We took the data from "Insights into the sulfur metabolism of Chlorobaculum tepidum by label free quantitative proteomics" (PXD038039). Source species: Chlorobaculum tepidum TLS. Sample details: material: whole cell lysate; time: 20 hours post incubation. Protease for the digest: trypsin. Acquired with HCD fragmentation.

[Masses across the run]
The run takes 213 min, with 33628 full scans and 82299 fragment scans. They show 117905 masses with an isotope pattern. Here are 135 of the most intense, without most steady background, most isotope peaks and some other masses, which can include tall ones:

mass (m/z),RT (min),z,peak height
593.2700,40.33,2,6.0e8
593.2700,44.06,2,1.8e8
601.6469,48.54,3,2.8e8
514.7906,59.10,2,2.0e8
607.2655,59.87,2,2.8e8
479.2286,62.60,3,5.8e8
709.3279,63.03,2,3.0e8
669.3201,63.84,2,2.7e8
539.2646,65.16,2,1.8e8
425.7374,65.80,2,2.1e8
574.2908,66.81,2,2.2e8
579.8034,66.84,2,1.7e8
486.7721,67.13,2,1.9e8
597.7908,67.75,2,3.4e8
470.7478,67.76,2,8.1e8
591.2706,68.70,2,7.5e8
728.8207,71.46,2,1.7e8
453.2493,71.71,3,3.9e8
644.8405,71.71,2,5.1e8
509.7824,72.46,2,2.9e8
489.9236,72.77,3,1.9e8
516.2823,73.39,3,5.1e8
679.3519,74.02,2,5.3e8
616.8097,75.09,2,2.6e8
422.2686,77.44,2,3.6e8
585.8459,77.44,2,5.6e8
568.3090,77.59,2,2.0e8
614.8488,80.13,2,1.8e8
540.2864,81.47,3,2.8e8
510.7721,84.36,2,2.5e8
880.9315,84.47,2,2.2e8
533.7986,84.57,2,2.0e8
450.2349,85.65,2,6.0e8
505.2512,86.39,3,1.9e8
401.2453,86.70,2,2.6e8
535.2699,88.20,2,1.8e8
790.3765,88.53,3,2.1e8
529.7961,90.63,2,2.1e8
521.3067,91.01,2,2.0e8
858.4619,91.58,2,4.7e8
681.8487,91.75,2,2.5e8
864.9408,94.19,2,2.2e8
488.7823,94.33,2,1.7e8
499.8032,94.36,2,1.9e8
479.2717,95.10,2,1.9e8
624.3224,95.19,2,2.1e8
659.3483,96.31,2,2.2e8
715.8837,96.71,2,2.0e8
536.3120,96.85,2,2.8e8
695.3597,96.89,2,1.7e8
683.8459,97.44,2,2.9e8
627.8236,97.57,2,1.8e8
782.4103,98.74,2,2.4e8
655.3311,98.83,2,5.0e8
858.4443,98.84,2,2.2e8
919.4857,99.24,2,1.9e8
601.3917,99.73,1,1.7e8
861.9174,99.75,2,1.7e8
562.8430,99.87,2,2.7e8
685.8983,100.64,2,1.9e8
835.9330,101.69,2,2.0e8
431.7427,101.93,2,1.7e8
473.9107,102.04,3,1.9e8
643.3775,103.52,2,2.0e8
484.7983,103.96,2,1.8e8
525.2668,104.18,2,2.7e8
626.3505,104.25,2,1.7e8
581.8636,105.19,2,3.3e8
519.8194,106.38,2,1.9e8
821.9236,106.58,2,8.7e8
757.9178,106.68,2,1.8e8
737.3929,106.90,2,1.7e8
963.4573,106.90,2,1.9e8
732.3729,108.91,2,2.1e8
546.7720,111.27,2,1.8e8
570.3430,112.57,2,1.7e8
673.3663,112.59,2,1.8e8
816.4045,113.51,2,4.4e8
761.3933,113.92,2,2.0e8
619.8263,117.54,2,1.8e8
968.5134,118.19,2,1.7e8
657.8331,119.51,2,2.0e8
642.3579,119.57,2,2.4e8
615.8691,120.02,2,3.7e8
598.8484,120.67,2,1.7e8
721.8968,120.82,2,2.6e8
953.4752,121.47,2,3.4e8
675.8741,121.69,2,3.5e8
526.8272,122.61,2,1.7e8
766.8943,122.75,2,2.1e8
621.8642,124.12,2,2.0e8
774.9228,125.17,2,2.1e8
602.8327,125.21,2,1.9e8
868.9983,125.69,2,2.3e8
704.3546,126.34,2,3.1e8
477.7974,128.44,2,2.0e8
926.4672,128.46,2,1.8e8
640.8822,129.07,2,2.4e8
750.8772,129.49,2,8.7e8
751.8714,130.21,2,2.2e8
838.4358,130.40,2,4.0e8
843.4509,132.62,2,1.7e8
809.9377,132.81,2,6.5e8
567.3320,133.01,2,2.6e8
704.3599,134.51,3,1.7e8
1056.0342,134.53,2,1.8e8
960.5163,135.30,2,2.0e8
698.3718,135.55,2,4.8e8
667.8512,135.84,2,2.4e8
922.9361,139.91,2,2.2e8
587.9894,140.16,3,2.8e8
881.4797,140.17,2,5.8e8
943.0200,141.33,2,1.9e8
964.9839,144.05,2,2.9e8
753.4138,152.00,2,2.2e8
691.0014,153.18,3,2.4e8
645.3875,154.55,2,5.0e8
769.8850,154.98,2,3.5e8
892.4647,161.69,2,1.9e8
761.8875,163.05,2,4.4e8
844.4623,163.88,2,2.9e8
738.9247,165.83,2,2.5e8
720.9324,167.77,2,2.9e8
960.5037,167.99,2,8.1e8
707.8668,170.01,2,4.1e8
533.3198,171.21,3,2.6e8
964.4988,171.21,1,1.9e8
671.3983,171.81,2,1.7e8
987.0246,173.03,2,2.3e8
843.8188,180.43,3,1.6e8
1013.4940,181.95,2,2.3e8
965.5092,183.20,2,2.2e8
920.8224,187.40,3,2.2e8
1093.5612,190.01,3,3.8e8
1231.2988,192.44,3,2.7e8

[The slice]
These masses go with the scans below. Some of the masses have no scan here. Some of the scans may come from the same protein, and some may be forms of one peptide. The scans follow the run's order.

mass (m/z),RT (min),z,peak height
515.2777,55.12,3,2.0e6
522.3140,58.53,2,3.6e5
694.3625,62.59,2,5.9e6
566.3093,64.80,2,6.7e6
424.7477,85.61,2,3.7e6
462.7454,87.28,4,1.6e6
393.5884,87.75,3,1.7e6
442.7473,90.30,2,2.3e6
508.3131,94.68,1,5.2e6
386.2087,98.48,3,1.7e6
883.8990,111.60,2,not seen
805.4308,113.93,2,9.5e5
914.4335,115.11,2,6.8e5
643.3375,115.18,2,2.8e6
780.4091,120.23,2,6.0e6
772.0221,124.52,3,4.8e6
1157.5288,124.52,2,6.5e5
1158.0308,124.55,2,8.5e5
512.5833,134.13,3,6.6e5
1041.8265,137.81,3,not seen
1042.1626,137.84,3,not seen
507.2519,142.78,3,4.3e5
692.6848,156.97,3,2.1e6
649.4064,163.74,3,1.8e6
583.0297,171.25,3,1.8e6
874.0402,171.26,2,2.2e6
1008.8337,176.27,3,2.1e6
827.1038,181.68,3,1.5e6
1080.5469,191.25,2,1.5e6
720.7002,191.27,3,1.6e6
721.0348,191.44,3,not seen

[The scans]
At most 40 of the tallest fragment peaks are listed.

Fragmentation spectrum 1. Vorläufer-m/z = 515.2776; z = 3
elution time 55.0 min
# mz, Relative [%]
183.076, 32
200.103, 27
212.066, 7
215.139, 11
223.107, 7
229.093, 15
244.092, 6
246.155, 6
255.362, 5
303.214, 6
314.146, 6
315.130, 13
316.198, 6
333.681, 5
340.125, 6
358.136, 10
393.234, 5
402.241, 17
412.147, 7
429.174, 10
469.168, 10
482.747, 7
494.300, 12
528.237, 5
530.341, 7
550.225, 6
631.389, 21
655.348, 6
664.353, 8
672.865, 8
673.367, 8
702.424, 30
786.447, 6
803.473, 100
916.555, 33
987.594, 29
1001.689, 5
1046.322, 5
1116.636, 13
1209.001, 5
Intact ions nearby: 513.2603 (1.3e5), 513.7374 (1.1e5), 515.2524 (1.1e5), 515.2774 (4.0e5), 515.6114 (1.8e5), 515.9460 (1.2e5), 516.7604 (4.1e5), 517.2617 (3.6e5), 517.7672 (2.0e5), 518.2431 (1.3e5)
Putative peptide: AQNNEAITATNLKR
Certainty: almost certain
Close rivals: none in contention
Source protein: Outer membrane efflux protein, putative (CT0758, Q8KED1)
Fragment matches: 183.076 b2-17, 200.103 b2, 215.139 int IT, 229.093 int NN, 244.092 int NE, 303.214 y2, 314.146 b3, 315.130 int NEA, 316.198 y5^2, 340.125 int NNE-18, 358.136 int NNE, 393.234 y7-18^2, 402.241 y7^2, 429.174 int NNEA, 494.300 y9^2, 530.341 y4, 631.389 y5, 664.353 y12-17^2, 672.865 y12^2, 673.367 y12^2 iso1, 702.424 y6, 786.447 y7-17, 803.473 y7, 916.555 y8, 987.594 y9, 1116.636 y10

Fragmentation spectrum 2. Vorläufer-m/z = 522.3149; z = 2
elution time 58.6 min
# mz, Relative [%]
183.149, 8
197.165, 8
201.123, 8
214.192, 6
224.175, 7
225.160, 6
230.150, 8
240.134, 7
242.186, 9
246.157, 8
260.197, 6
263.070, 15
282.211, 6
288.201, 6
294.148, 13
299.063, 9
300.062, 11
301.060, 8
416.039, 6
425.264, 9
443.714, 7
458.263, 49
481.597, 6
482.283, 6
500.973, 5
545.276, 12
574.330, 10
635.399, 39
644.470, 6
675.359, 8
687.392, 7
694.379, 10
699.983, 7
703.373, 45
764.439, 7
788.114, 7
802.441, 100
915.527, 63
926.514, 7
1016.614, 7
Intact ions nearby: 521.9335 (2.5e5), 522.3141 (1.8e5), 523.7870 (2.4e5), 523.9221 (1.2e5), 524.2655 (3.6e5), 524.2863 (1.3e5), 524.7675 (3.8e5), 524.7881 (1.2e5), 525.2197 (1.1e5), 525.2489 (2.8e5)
Putative peptide: KLVEQSIAR
Certainty: almost certain
Close rivals: none in contention
Source protein: Outer membrane efflux protein, putative (CT0758, Q8KED1)
Fragment matches: 201.123 int SI, 214.192 a2, 224.175 b2-18, 225.160 b2-17, 242.186 b2, 246.157 y2, 458.263 y8^2, 574.330 y5, 703.373 y6, 802.441 y7, 915.527 y8

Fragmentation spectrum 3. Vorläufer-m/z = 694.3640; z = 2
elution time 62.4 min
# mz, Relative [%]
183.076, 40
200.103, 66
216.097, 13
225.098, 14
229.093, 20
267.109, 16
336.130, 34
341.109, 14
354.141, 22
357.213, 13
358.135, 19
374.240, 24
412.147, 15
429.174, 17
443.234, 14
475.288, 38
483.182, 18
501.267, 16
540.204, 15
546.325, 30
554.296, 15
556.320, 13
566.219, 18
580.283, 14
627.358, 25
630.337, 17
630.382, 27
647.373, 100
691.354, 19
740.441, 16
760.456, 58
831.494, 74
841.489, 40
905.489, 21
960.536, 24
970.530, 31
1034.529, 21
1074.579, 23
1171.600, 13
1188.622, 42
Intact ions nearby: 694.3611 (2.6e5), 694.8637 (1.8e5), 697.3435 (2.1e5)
Compared with scan 1, this peptide measures about 156.10 Da lighter. Recurring here: scan 1's b2. Moved by the same mass: scan 1's y4 to 374.240 (y3 here), y5 to 475.288 (y4 here), y6 to 546.325 (y5 here), y7 to 647.373 (y6 here), y8 to 760.456 (y7 here).
Putative peptide: AQNNEAITATNLK
Certainty: almost certain
Close rivals: none in contention
Source protein: Outer membrane efflux protein, putative (CT0758, Q8KED1)
Fragment matches: 183.076 b2-17, 200.103 b2, 216.097 int TN, 229.093 int NN, 357.213 y3-17, 358.135 int NNE, 374.240 y3, 429.174 int NNEA, 475.288 y4, 540.204 b5-17, 546.325 y5, 647.373 y6, 760.456 y7, 831.494 y8, 960.536 y9, 1074.579 y10, 1171.600 y11-17, 1188.622 y11
Further peaks fit a co-eluting peptide: ESHETLAIAM[Oxidation]NR (2+), giving 354.141 b3, 483.182 b4, 691.354 y6, 905.489 y8, 1034.529 y9

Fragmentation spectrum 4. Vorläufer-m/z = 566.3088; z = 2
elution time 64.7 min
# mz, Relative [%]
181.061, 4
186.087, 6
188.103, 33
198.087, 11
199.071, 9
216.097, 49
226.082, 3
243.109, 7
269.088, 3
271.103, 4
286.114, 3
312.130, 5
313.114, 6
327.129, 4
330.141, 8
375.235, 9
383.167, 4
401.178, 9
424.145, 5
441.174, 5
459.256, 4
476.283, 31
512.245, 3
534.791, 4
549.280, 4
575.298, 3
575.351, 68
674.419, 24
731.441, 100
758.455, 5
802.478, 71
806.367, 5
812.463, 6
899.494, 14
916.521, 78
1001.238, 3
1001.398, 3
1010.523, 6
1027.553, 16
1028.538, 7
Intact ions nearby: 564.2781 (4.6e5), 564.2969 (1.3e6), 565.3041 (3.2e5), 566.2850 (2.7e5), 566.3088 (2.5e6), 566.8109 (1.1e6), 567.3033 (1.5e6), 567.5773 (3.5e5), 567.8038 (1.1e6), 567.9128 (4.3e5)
Putative peptide: NTNAGVVTSIR
Certainty: almost certain
Close rivals: none in contention
Source protein: Outer membrane efflux protein, putative (CT0758, Q8KED1)
Fragment matches: 186.087 int NA, 188.103 a2, 198.087 b2-18, 199.071 b2-17, 216.097 b2, 243.109 int NAG, 312.130 b3-18, 313.114 b3-17, 330.141 b3, 375.235 y3, 383.167 b4-18, 401.178 b4, 441.174 b5-17, 459.256 y4-17, 476.283 y4, 575.351 y5, 674.419 y6, 731.441 y7, 802.478 y8, 899.494 y9-17, 916.521 y9

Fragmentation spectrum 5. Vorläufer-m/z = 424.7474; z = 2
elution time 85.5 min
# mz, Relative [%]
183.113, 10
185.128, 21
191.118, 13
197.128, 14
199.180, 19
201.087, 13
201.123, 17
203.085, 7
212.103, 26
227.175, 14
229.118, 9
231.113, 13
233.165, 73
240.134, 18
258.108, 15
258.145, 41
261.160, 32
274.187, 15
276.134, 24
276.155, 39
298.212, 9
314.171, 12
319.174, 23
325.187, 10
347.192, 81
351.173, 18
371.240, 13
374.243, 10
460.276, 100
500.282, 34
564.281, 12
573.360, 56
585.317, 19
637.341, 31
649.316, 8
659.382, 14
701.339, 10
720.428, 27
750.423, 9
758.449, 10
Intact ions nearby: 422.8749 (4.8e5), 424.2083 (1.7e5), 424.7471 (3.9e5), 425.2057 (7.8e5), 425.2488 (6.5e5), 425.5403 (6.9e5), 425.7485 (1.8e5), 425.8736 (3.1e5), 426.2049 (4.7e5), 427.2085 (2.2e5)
Putative peptide: GAFIIAEK
Certainty: almost certain
Close rivals: none in contention
Source protein: 1-acyl-sn-glycerol-3-phosphate acyltransferase (plsC, Q8KAW5)
Fragment matches: 258.145 y2-18, 276.134 b3, 276.155 y2, 298.212 int IIA, 314.171 int IAE, 347.192 y3, 374.243 int FII, 460.276 y4, 573.360 y5, 720.428 y6

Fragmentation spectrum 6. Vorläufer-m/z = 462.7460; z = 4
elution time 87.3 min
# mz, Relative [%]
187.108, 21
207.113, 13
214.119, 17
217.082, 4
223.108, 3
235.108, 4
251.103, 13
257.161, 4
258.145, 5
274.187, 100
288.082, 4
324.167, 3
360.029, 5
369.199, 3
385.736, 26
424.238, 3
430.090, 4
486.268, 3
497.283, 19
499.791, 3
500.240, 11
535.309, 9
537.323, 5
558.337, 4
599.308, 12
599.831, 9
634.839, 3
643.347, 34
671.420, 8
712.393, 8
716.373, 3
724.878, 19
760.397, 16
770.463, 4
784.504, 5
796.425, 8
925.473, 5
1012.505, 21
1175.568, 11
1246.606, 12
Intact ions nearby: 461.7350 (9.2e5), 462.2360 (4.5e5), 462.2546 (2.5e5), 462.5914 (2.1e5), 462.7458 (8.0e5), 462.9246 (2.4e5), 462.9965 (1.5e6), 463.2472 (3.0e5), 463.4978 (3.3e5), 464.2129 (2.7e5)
Putative peptide: SVAAAYSEALDKRPDVR
Certainty: almost certain
Close rivals: none in contention
Source protein: Outer membrane efflux protein, putative (CT0758, Q8KED1)
Fragment matches: 187.108 b2, 207.113 int AY-28, 214.119 int AAA, 217.082 int SE, 223.108 int YS-28, 235.108 int AY, 251.103 int YS, 257.161 y2-17, 258.145 b3, 274.187 y2, 385.736 y6^2, 486.268 y4, 497.283 int DKRP, 499.791 y8^2, 535.309 y9^2, 599.831 y10^2, 634.839 y11-17^2, 643.347 y11^2, 724.878 y12^2, 760.397 y13^2, 770.463 y6

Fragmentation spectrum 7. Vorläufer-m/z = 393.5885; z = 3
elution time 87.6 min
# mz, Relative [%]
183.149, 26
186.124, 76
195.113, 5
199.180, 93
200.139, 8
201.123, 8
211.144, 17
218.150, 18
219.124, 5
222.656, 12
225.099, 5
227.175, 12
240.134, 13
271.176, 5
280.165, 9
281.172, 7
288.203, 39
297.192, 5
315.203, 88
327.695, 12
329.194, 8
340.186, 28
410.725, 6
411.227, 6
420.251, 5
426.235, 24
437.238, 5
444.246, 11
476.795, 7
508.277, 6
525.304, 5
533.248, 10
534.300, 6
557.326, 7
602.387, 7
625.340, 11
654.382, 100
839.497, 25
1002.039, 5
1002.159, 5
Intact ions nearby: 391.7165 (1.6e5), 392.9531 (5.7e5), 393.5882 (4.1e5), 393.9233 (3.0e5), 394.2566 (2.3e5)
Putative peptide: LIIGKPIEPAK
Certainty: almost certain
Close rivals: none in contention
Source protein: 1-acyl-sn-glycerol-3-phosphate acyltransferase (plsC, Q8KAW5)
Fragment matches: 183.149 int PI-28, 186.124 int GK, 199.180 a2, 200.139 y2-18, 201.123 y2-17, 211.144 int PI, 218.150 y2, 227.175 b2, 297.192 y3-18, 315.203 y3, 327.695 y6^2, 340.186 int PIE, 411.227 int IEPA, 420.251 y8^2, 426.235 y4-18, 437.238 int PIEP, 444.246 y4, 476.795 y9^2, 508.277 int PIEPA, 557.326 y5, 654.382 y6, 839.497 y8

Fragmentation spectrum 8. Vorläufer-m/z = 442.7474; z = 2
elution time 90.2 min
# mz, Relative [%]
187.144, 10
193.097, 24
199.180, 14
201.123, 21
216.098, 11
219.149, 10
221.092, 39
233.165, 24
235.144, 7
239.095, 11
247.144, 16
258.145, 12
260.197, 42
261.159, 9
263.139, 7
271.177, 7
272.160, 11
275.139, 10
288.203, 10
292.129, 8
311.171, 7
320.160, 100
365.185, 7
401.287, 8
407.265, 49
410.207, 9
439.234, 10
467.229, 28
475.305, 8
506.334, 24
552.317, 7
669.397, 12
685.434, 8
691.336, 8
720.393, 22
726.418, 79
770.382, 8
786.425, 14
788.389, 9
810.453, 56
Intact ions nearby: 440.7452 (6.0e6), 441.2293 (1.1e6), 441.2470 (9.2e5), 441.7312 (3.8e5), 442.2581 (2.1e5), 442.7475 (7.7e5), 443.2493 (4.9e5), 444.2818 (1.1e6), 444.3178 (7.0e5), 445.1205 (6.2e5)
Putative peptide: SAGYVFIK
Certainty: almost certain
Close rivals: none in contention
Source protein: 1-acyl-sn-glycerol-3-phosphate acyltransferase (plsC, Q8KAW5)
Fragment matches: 216.098 b3, 260.197 y2, 292.129 int AGY, 320.160 int GYV, 407.265 y3, 410.207 int YVF, 467.229 int GYVF, 506.334 y4, 669.397 y5, 726.418 y6

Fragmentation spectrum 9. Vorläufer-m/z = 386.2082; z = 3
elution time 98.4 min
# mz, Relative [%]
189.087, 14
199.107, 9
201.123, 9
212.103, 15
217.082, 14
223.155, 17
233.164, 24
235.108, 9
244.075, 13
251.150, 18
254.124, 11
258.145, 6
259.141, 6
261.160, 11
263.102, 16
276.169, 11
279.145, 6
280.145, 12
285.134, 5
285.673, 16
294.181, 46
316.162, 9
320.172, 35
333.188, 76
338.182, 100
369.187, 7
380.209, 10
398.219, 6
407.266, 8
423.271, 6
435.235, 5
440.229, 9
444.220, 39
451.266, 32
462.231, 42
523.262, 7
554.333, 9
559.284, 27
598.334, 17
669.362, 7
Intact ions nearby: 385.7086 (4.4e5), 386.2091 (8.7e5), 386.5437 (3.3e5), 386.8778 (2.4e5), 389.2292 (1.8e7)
Putative peptide: SIHIFPEGTR
Certainty: almost certain
Close rivals: none in contention
Source protein: 1-acyl-sn-glycerol-3-phosphate acyltransferase (plsC, Q8KAW5)
Fragment matches: 201.123 b2, 223.155 int IH-28, 233.164 int IF-28, 251.150 int IH, 259.141 y2-17, 261.160 int IF, 276.169 y2, 280.145 y5^2, 316.162 y3-17, 320.172 b3-18, 333.188 y3, 338.182 b3, 380.209 p-18^3, 398.219 int HIF, 423.271 a4, 444.220 y4-18, 451.266 b4, 462.231 y4, 559.284 y5, 598.334 b5

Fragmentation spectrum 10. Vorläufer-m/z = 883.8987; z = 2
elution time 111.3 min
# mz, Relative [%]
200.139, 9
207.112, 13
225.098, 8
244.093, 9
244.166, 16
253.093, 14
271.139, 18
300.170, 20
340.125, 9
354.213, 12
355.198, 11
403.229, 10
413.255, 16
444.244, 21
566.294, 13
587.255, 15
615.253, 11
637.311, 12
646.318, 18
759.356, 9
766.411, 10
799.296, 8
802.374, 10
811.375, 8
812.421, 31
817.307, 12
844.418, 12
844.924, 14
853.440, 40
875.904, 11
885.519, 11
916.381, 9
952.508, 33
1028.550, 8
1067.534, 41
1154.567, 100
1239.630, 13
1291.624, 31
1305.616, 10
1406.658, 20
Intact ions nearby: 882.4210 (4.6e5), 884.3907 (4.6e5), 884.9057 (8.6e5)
Putative peptide: TDGSTTYMTYVNAGSAK
Certainty: about even
Close rivals: none in contention
Source protein: Receptor, putative (CT0423, Q8KFA4), if the peptide is right
Fragment matches: 200.139 y2-18, 1305.616 y12, 1406.658 y13

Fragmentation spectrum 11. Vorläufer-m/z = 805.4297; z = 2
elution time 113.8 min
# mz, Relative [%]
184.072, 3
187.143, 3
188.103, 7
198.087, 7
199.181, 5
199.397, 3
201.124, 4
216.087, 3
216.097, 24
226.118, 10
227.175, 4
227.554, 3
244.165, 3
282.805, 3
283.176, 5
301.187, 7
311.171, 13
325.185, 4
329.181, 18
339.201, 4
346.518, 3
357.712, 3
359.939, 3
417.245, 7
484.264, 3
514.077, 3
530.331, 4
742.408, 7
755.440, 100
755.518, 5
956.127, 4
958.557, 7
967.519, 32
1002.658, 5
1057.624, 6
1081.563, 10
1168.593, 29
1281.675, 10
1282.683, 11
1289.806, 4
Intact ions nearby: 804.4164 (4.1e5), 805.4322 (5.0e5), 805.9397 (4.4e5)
Putative peptide: NTLISNPDPQILER
Certainty: almost certain
Close rivals: none in contention
Source protein: Receptor, putative (CT0423, Q8KFA4)
Fragment matches: 188.103 a2, 198.087 b2-18, 199.181 int LI-28, 201.124 int IS, 216.097 b2, 226.118 int PQ, 227.175 int LI, 301.187 a3, 311.171 b3-18, 329.181 b3, 339.201 int PQI, 417.245 y3, 484.264 y8^2, 530.331 y4, 755.440 y6, 967.519 y8, 1081.563 y9, 1168.593 y10, 1281.675 y11, 1282.683 y11 iso1

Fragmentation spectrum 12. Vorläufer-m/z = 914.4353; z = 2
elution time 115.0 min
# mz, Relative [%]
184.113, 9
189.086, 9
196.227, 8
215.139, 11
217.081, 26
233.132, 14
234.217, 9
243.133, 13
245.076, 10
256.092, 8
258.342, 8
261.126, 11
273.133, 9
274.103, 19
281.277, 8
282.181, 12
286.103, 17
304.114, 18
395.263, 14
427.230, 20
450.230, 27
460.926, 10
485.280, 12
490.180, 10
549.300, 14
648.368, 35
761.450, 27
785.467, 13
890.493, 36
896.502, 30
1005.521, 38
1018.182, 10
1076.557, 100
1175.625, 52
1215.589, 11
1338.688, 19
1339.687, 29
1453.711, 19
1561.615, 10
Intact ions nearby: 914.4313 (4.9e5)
Putative peptide: TDSADYVADEIVVSSTR
Certainty: almost certain
Close rivals: none in contention
Source protein: Receptor, putative (CT0423, Q8KFA4)
Fragment matches: 189.086 a2, 215.139 int EI-28, 217.081 b2, 243.133 int EI, 245.076 int DE, 256.092 int DSA-18, 274.103 int DSA, 286.103 b3-18, 304.114 b3, 450.230 y4, 490.180 b5, 549.300 y5, 648.368 y6, 761.450 y7, 890.493 y8, 1005.521 y9, 1076.557 y10, 1175.625 y11, 1338.688 y12, 1339.687 y12 iso1, 1453.711 y13

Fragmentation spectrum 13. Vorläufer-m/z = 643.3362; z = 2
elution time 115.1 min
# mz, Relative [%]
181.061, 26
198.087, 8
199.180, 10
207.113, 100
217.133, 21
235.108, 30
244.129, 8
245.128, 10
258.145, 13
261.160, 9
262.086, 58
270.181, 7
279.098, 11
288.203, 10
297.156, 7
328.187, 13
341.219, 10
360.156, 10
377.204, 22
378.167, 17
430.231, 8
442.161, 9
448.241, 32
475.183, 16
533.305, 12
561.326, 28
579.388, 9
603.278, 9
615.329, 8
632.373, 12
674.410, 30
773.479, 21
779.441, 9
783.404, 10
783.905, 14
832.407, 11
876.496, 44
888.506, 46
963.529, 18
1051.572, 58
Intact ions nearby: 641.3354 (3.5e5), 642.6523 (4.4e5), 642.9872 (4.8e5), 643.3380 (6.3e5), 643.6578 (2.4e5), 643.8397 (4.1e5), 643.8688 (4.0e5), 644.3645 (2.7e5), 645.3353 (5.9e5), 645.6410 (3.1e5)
Putative peptide: AYYDVLIATEK
Certainty: almost certain
Close rivals: none in contention
Source protein: Outer membrane efflux protein, putative (CT0758, Q8KED1)
Fragment matches: 207.113 a2, 235.108 b2, 258.145 y2-18, 279.098 int YD, 328.187 int DVL, 377.204 y3, 378.167 int YDV, 430.231 y4-18, 442.161 int YYD, 448.241 y4, 561.326 y5, 674.410 y6, 773.479 y7, 888.506 y8, 1051.572 y9
Further peaks fit a co-eluting peptide: NM[Oxidation]VPFDDKSPFVTSGIR (3+), giving 262.086 b2, 288.203 y2, 533.305 y5, 632.373 y6, 779.441 y7, 876.496 y8, 963.529 y9

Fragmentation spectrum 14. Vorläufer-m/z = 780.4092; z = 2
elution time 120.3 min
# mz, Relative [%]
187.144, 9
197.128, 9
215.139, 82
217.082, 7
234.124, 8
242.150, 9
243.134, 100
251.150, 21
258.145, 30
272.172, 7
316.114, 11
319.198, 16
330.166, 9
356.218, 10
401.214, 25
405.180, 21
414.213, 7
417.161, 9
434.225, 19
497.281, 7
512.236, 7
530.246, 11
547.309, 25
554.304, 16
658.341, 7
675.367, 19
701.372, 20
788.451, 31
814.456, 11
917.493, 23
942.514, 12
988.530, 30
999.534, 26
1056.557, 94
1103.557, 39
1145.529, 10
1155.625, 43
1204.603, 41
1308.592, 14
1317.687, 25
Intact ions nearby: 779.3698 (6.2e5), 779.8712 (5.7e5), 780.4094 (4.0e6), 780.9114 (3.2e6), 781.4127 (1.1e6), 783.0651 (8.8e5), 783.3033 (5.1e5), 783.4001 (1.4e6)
Putative peptide: LELTDAELQLDTAK
Certainty: almost certain
Close rivals: none in contention
Source protein: Outer membrane efflux protein, putative (CT0758, Q8KED1)
Fragment matches: 215.139 a2, 217.082 int TD, 242.150 int LQ, 243.134 b2, 316.114 int DAE, 319.198 y3, 330.166 int LTD, 356.218 b3, 417.161 int TDAE, 434.225 y4, 547.309 y5, 658.341 y6-17, 675.367 y6, 788.451 y7, 917.493 y8, 988.530 y9, 1103.557 y10, 1204.603 y11, 1317.687 y12
Further peaks fit a co-eluting peptide: SGLM[Oxidation]VGGGAIFGPQPR (2+), giving 258.145 b3, 272.172 y2, 405.180 b4, 497.281 y4, 554.304 y5, 701.372 y6, 814.456 y7, 942.514 y9, 999.534 y10, 1056.557 y11, 1155.625 y12

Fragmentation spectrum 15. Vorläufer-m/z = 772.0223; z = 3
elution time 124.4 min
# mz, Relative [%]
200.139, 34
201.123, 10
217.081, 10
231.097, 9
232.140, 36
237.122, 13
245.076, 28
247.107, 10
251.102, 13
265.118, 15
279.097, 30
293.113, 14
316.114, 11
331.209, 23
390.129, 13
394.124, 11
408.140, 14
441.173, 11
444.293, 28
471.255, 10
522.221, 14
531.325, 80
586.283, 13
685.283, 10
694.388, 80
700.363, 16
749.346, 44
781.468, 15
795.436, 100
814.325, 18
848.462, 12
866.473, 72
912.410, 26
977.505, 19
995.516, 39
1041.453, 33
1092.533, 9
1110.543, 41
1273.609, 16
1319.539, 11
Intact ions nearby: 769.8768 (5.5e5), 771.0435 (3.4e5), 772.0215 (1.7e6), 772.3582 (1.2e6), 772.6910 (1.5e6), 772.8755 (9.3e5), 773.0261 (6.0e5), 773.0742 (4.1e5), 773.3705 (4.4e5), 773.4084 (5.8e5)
Putative peptide: NLKDDYYEYDEATYSLVGR
Certainty: almost certain
Close rivals: none in contention
Source protein: Ribonuclease R (rnr, Q8KF23)
Fragment matches: 200.139 a2, 201.123 int SL, 217.081 int DE-28, 232.140 y2, 237.122 int TY-28, 245.076 int DE, 247.107 int TY-18, 251.102 int YS, 265.118 int TY, 279.097 int DY, 293.113 int YE, 316.114 int DEA, 331.209 y3, 390.129 int EYD-18, 394.124 int DDY, 408.140 int EYD, 444.293 y4, 471.255 b4, 522.221 int KDDY, 531.325 y5, 586.283 b5, 694.388 y6, 749.346 b6, 795.436 y7, 848.462 y8-18, 866.473 y8, 912.410 b7, 977.505 y9-18, 995.516 y9, 1041.453 b8, 1092.533 y10-18, 1110.543 y10, 1273.609 y11, 1319.539 b10

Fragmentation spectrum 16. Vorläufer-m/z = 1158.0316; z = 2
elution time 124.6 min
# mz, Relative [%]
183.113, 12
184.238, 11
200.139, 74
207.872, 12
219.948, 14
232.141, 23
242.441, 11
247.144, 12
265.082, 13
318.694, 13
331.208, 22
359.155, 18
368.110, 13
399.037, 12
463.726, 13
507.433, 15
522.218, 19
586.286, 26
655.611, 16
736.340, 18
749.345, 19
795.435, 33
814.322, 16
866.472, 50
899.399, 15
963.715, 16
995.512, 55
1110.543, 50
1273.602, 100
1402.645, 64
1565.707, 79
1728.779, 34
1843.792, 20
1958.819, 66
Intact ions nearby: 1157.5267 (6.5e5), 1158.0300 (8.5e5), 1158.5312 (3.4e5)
Putative peptide: NLKDDYYEYDEATYSLVGR isolated at M+1
Certainty: almost certain
Close rivals: none in contention
Source protein: Ribonuclease R (rnr, Q8KF23)
Fragment matches: 200.139 a2, 232.141 y2, 331.208 y3, 359.155 int KDD, 522.218 int KDDY, 586.286 b5, 749.345 b6, 795.435 y7, 866.472 y8, 995.512 y9, 1110.543 y10, 1273.602 y11, 1402.645 y12, 1565.707 y13, 1728.779 y14, 1843.792 y15, 1958.819 y16

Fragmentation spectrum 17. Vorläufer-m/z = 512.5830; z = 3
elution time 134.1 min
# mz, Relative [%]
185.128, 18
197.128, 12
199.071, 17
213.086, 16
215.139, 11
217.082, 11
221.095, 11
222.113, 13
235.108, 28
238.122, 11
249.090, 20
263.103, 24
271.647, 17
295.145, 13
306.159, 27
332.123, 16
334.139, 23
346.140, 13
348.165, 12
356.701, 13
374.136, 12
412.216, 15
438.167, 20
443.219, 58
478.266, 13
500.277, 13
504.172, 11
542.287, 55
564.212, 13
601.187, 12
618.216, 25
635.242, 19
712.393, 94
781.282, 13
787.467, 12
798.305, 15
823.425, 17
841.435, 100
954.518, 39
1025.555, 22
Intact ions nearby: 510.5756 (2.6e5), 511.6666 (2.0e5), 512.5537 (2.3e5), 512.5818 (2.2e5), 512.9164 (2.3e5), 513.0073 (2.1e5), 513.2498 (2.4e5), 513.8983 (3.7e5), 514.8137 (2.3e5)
Putative peptide: M[Oxidation]TDFAIEGLVHMR
Certainty: almost certain
Close rivals: none in contention
Source protein: Ribonuclease R (rnr, Q8KF23)
Fragment matches: 185.128 int AI, 199.071 int TD-18, 217.082 int TD, 221.095 a2, 222.113 y3^2, 235.108 int DF-28, 249.090 b2, 263.103 int DF, 271.647 y4^2, 306.159 y2, 334.139 int DFA, 356.701 y6^2, 412.216 y7-18^2, 443.219 y3, 542.287 y4, 564.212 b5-18, 712.393 y6, 823.425 y7-18, 841.435 y7, 954.518 y8, 1025.555 y9

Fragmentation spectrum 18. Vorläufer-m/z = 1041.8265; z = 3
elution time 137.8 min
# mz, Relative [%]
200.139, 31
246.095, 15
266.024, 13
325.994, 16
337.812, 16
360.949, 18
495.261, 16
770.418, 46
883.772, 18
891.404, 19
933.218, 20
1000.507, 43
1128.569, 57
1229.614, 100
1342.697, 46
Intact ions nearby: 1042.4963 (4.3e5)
Putative peptide: QVEYM[Oxidation]SAHLGNTYDGVITGATEYGIYVR
Certainty: about even
Close rivals: none in contention
Source protein: Ribonuclease R (rnr, Q8KF23), if the peptide is right
Fragment matches: 200.139 a2, 770.418 y6, 1000.507 y8, 1128.569 y10, 1229.614 y11, 1342.697 y12

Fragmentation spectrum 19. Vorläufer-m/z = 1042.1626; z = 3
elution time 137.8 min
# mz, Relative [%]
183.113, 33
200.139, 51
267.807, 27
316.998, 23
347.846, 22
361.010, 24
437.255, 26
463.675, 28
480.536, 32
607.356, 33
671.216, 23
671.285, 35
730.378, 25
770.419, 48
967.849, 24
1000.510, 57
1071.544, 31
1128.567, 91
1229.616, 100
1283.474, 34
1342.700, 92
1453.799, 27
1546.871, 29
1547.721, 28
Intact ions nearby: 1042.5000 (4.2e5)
Putative peptide: QVEYM[Oxidation]SAHLGNTYDGVITGATEYGIYVR isolated at M+1
Certainty: highly likely
Close rivals: none in contention
Source protein: Ribonuclease R (rnr, Q8KF23)
Fragment matches: 200.139 a2, 437.255 y3, 607.356 y5, 770.419 y6, 1000.510 y8, 1071.544 y9, 1128.567 y10, 1229.616 y11, 1342.700 y12

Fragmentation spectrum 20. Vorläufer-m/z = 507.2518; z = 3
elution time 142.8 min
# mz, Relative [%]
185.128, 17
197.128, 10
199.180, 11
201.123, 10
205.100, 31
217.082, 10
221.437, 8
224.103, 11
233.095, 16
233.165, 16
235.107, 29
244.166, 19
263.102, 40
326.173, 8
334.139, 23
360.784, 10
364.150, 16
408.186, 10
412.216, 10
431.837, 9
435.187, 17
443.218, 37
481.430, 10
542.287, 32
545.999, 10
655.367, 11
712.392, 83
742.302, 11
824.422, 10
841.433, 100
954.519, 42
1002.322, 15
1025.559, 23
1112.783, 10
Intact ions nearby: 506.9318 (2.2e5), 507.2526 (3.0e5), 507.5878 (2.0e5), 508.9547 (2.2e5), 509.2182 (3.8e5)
Compared with scan 17, the neutral mass is about 15.99 Da lighter. Recurring here: scan 17's y3, y4, y6, y7, y8 and y9. Shifted by that mass: that scan's b2 to 233.095.
Putative peptide: MTDFAIEGLVHMR
Certainty: almost certain
Close rivals: none in contention
Source protein: Ribonuclease R (rnr, Q8KF23)
Fragment matches: 185.128 int AI, 205.100 a2, 217.082 int TD, 233.095 b2, 235.107 int DF-28, 263.102 int DF, 334.139 int DFA, 364.150 int TDF, 412.216 y7-18^2, 435.187 int TDFA, 443.218 y3, 542.287 y4, 655.367 y5, 712.392 y6, 841.433 y7, 954.519 y8, 1025.559 y9

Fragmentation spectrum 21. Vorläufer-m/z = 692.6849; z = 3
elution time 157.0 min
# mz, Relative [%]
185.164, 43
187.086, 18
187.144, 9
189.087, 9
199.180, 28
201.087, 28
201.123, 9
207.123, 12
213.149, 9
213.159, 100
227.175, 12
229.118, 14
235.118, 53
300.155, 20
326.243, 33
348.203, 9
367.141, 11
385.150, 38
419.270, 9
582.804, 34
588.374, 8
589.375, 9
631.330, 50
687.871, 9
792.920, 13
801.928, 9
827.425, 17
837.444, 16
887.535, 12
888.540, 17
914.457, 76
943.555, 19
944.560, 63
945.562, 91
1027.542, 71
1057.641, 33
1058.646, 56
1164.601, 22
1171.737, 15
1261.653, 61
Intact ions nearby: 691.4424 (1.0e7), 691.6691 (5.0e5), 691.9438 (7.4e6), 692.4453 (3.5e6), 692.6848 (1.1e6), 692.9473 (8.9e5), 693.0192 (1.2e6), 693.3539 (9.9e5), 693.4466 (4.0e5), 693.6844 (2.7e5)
Putative peptide: ESWAEVLPHLSSSLTYTR
Certainty: highly likely
Close rivals: none in contention
Source protein: Outer membrane efflux protein, putative (CT0758, Q8KED1)
Fragment matches: 189.087 a2, 300.155 int AEV, 348.203 int LPH, 385.150 b3-18, 582.804 y10^2, 631.330 y11^2, 687.871 y12^2, 792.920 y14-18^2, 801.928 y14^2, 827.425 y7, 837.444 y15^2, 914.457 y8, 1027.542 y9, 1164.601 y10, 1261.653 y11

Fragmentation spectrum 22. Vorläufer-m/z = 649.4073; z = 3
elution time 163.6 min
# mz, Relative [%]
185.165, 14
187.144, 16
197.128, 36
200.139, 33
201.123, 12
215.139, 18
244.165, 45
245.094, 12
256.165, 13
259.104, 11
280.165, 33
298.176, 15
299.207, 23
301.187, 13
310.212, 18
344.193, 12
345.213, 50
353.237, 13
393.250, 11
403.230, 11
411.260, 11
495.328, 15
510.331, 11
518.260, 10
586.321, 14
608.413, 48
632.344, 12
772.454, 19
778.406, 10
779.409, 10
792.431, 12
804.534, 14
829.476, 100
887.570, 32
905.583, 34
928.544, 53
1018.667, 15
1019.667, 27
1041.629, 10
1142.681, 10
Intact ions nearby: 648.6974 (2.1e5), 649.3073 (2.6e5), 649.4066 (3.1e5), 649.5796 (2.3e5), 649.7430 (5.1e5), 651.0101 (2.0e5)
Putative peptide: AKVPVLPVTIVGSNLITPK
Certainty: almost certain
Close rivals: none in contention
Source protein: 1-acyl-sn-glycerol-3-phosphate acyltransferase (plsC, Q8KAW5)
Fragment matches: 187.144 int TI-28, 197.128 int VP, 200.139 b2, 201.123 int VT, 215.139 int TI, 244.165 y2, 259.104 int GSN, 280.165 int PVT-18, 298.176 int PVT, 299.207 b3, 310.212 int PVL, 345.213 y3, 353.237 b7^2, 411.260 int LPVT, 495.328 b5, 510.331 int PVTIV, 608.413 b6, 772.454 y7, 804.534 b8, 829.476 y8, 887.570 b9-18, 905.583 b9, 928.544 y9, 1018.667 b10, 1041.629 y10, 1142.681 y11

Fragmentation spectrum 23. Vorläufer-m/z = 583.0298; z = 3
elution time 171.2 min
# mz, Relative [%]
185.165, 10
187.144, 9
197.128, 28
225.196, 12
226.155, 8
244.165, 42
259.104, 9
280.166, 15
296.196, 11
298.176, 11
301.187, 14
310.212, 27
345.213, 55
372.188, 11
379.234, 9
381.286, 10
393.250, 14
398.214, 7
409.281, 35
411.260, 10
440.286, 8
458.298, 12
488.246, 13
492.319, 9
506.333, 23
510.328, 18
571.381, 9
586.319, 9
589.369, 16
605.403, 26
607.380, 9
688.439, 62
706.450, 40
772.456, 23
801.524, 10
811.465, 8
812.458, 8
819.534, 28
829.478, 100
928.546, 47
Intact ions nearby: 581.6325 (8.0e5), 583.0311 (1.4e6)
Against scan 22, the neutral mass is about 199.13 Da lighter. Shared peaks include scan 22's y2, y3, y7, y8 and y9. Moved by the same mass: scan 22's b5 to 296.196 (b3 here), b6 to 409.281 (b4 here), b8 to 605.403 (b6 here), b9 to 706.450 (b7 here), b10 to 819.534 (b8 here).
Putative peptide: VPVLPVTIVGSNLITPK
Certainty: almost certain
Close rivals: none in contention
Source protein: 1-acyl-sn-glycerol-3-phosphate acyltransferase (plsC, Q8KAW5)
Fragment matches: 197.128 b2, 226.155 y2-18, 244.165 y2, 259.104 int GSN, 280.166 int PVT-18, 296.196 b3, 298.176 int PVT, 310.212 int PVL, 345.213 y3, 372.188 int GSNL, 381.286 a4, 409.281 b4, 411.260 int LPVT, 440.286 y4-18, 458.298 y4, 506.333 b5, 510.328 int PVTIV, 571.381 y5, 605.403 b6, 607.380 int PVLPVT, 688.439 b7-18, 706.450 b7, 772.456 y7, 801.524 b8-18, 811.465 y8-18, 812.458 y8-17, 819.534 b8, 829.478 y8, 928.546 y9

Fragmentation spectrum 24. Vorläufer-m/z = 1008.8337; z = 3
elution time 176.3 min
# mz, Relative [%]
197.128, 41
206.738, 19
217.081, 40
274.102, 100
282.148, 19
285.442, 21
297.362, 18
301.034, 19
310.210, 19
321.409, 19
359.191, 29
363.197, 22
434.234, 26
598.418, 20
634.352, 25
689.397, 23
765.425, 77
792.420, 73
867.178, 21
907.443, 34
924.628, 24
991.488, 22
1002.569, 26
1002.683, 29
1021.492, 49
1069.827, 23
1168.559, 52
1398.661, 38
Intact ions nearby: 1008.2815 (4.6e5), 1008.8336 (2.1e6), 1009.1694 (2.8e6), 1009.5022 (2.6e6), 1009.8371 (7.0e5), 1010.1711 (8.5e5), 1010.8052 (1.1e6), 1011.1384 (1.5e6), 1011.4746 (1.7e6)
Putative peptide: SEGLPVLSAFGQLEAQTQFNDGTSLASTR
Certainty: highly likely
Close rivals: none in contention
Source protein: Outer membrane efflux protein, putative (CT0758, Q8KED1)
Fragment matches: 197.128 int PV, 217.081 b2, 274.102 b3, 310.210 int LPV, 359.191 int GTSL, 363.197 y3, 434.234 y4, 634.352 y6, 792.420 y8, 907.443 y9, 1021.492 y10, 1168.559 y11

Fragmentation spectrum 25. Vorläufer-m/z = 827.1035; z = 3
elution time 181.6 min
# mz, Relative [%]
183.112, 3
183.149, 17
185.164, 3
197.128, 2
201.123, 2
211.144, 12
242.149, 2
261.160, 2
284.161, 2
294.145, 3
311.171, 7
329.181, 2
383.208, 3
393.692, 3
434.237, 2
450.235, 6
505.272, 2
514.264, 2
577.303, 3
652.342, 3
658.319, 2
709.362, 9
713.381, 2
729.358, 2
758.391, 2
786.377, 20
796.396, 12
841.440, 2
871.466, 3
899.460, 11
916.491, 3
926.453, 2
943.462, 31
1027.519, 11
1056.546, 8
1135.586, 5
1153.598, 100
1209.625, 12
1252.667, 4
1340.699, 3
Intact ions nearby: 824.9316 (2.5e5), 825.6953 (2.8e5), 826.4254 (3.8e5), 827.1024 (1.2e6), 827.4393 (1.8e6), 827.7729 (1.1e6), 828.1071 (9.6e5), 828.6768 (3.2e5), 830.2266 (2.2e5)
Putative peptide: WPVSSTAGLQLSVPIFSGFATSAR
Certainty: almost certain
Close rivals: none in contention
Source protein: Outer membrane efflux protein, putative (CT0758, Q8KED1)
Fragment matches: 183.112 int LS-18, 183.149 int PI-28, 197.128 int PV, 201.123 int LS, 211.144 int PI, 242.149 int LQ, 261.160 int IF, 284.161 int PVS, 311.171 int QLS-18, 329.181 int QLS, 383.208 b3, 434.237 y4, 505.272 y5, 577.303 y11^2, 652.342 y6, 658.319 b6, 709.362 y7, 729.358 b7, 786.377 b8, 796.396 y8, 871.466 a9, 899.460 b9, 943.462 y9, 1027.519 b10, 1056.546 y10, 1135.586 y11-18, 1153.598 y11, 1209.625 b12-18, 1252.667 y12

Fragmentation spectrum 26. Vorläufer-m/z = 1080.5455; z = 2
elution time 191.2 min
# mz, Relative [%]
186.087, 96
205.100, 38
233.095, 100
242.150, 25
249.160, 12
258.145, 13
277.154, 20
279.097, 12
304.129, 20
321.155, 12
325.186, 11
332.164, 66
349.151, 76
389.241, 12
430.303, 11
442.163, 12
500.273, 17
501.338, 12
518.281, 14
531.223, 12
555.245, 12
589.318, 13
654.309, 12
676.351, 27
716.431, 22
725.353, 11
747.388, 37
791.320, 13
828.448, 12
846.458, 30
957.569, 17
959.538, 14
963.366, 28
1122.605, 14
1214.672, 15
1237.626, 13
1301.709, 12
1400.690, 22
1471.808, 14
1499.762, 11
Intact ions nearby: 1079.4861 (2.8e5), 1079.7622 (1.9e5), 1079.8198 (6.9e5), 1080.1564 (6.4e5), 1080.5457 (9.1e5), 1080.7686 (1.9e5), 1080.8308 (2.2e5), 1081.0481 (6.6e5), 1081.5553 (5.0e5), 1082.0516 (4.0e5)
Putative peptide: ANYLQAVYDYLVASAELEK
Certainty: almost certain
Close rivals: none in contention
Source protein: Outer membrane efflux protein, putative (CT0758, Q8KED1)
Fragment matches: 186.087 b2, 242.150 int LQ, 249.160 int YL-28, 258.145 y2-18, 277.154 int YL, 279.097 int YD, 321.155 a3, 349.151 b3, 389.241 y3, 442.163 int YDY, 500.273 y4-18, 518.281 y4, 555.245 int YDYL, 589.318 y5, 676.351 y6, 747.388 y7, 828.448 y8-18, 846.458 y8, 959.538 y9, 1122.605 y10, 1237.626 y11, 1400.690 y12, 1499.762 y13

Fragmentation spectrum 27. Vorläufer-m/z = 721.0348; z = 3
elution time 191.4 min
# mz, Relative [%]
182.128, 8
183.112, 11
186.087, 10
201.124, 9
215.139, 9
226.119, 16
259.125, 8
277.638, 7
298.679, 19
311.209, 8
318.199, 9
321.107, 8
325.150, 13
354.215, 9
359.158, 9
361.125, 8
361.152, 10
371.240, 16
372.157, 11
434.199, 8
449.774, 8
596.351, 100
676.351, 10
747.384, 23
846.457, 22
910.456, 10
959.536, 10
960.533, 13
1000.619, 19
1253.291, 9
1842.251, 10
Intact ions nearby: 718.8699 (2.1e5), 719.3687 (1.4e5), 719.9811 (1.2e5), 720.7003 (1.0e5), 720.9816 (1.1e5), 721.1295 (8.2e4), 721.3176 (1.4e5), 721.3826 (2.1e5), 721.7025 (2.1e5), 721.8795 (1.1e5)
Putative peptide: ANYLQAVYDYLVASAELEK isolated at M+1
Certainty: highly likely
Close rivals: none in contention
Source protein: Outer membrane efflux protein, putative (CT0758, Q8KED1)
Fragment matches: 186.087 b2, 259.125 y2-17, 676.351 y6, 747.384 y7, 846.457 y8, 959.536 y9, 960.533 y9 iso1

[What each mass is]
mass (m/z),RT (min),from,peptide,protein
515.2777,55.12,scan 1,AQNNEAITATNLKR,"Outer membrane efflux protein, putative (Q8KED1)"
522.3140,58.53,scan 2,KLVEQSIAR,"Outer membrane efflux protein, putative (Q8KED1)"
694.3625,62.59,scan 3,AQNNEAITATNLK,"Outer membrane efflux protein, putative (Q8KED1)"
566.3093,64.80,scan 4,NTNAGVVTSIR,"Outer membrane efflux protein, putative (Q8KED1)"
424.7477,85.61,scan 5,GAFIIAEK,plsC
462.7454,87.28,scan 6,SVAAAYSEALDKRPDVR,"Outer membrane efflux protein, putative (Q8KED1)"
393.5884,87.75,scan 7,LIIGKPIEPAK,plsC
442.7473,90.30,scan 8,SAGYVFIK,plsC
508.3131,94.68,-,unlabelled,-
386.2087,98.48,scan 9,SIHIFPEGTR,plsC
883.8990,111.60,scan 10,TDGSTTYMTYVNAGSAK (uncertain),"Receptor, putative (Q8KFA4), if the peptide is right"
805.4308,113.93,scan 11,NTLISNPDPQILER,"Receptor, putative (Q8KFA4)"
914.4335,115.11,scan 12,TDSADYVADEIVVSSTR,"Receptor, putative (Q8KFA4)"
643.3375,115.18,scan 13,AYYDVLIATEK,"Outer membrane efflux protein, putative (Q8KED1)"
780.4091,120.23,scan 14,LELTDAELQLDTAK,"Outer membrane efflux protein, putative (Q8KED1)"
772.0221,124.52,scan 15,NLKDDYYEYDEATYSLVGR,rnr
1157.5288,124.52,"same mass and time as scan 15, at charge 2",NLKDDYYEYDEATYSLVGR,rnr
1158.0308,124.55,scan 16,NLKDDYYEYDEATYSLVGR isolated at M+1,rnr
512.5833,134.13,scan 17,M[Oxidation]TDFAIEGLVHMR,rnr
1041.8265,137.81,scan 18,QVEYM[Oxidation]SAHLGNTYDGVITGATEYGIYVR (uncertain),"rnr, if the peptide is right"
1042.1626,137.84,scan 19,QVEYM[Oxidation]SAHLGNTYDGVITGATEYGIYVR isolated at M+1,rnr
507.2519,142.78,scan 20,MTDFAIEGLVHMR,rnr
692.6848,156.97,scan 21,ESWAEVLPHLSSSLTYTR,"Outer membrane efflux protein, putative (Q8KED1)"
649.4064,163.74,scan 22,AKVPVLPVTIVGSNLITPK,plsC
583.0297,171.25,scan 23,VPVLPVTIVGSNLITPK,plsC
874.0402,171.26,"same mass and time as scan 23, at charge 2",VPVLPVTIVGSNLITPK,plsC
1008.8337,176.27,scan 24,SEGLPVLSAFGQLEAQTQFNDGTSLASTR,"Outer membrane efflux protein, putative (Q8KED1)"
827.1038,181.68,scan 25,WPVSSTAGLQLSVPIFSGFATSAR,"Outer membrane efflux protein, putative (Q8KED1)"
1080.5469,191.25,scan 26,ANYLQAVYDYLVASAELEK,"Outer membrane efflux protein, putative (Q8KED1)"
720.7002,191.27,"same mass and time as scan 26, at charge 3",ANYLQAVYDYLVASAELEK,"Outer membrane efflux protein, putative (Q8KED1)"
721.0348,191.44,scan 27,ANYLQAVYDYLVASAELEK isolated at M+1,"Outer membrane efflux protein, putative (Q8KED1)"

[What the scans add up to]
- Scans 1, 2, 3, 4, 6, 13, 14, 21, 24, 25, 26 and 27: 11 peptides of Outer membrane efflux protein, putative (CT0758, Q8KED1). These scans cover residues 88-105, 171-181, 183-193, 195-203, 242-255, 281-297, 315-367 and 436-468 of its 480 residues.
- Scans 5, 7, 8, 9, 22 and 23: 6 peptides of 1-acyl-sn-glycerol-3-phosphate acyltransferase (plsC, Q8KAW5). These scans cover residues 112-119, 142-151, 163-189 and 201-211 of its 232 residues.
- Scans 11 and 12: 2 peptides of Receptor, putative (CT0423, Q8KFA4). These scans cover residues 107-123 and 295-308 of its 779 residues. Scan 10 may belong here too.
- Scans 15, 16, 17, 19 and 20: 3 peptides of Ribonuclease R (rnr, Q8KF23). These scans cover residues 630-689 of its 720 residues. Scan 18 may belong here too.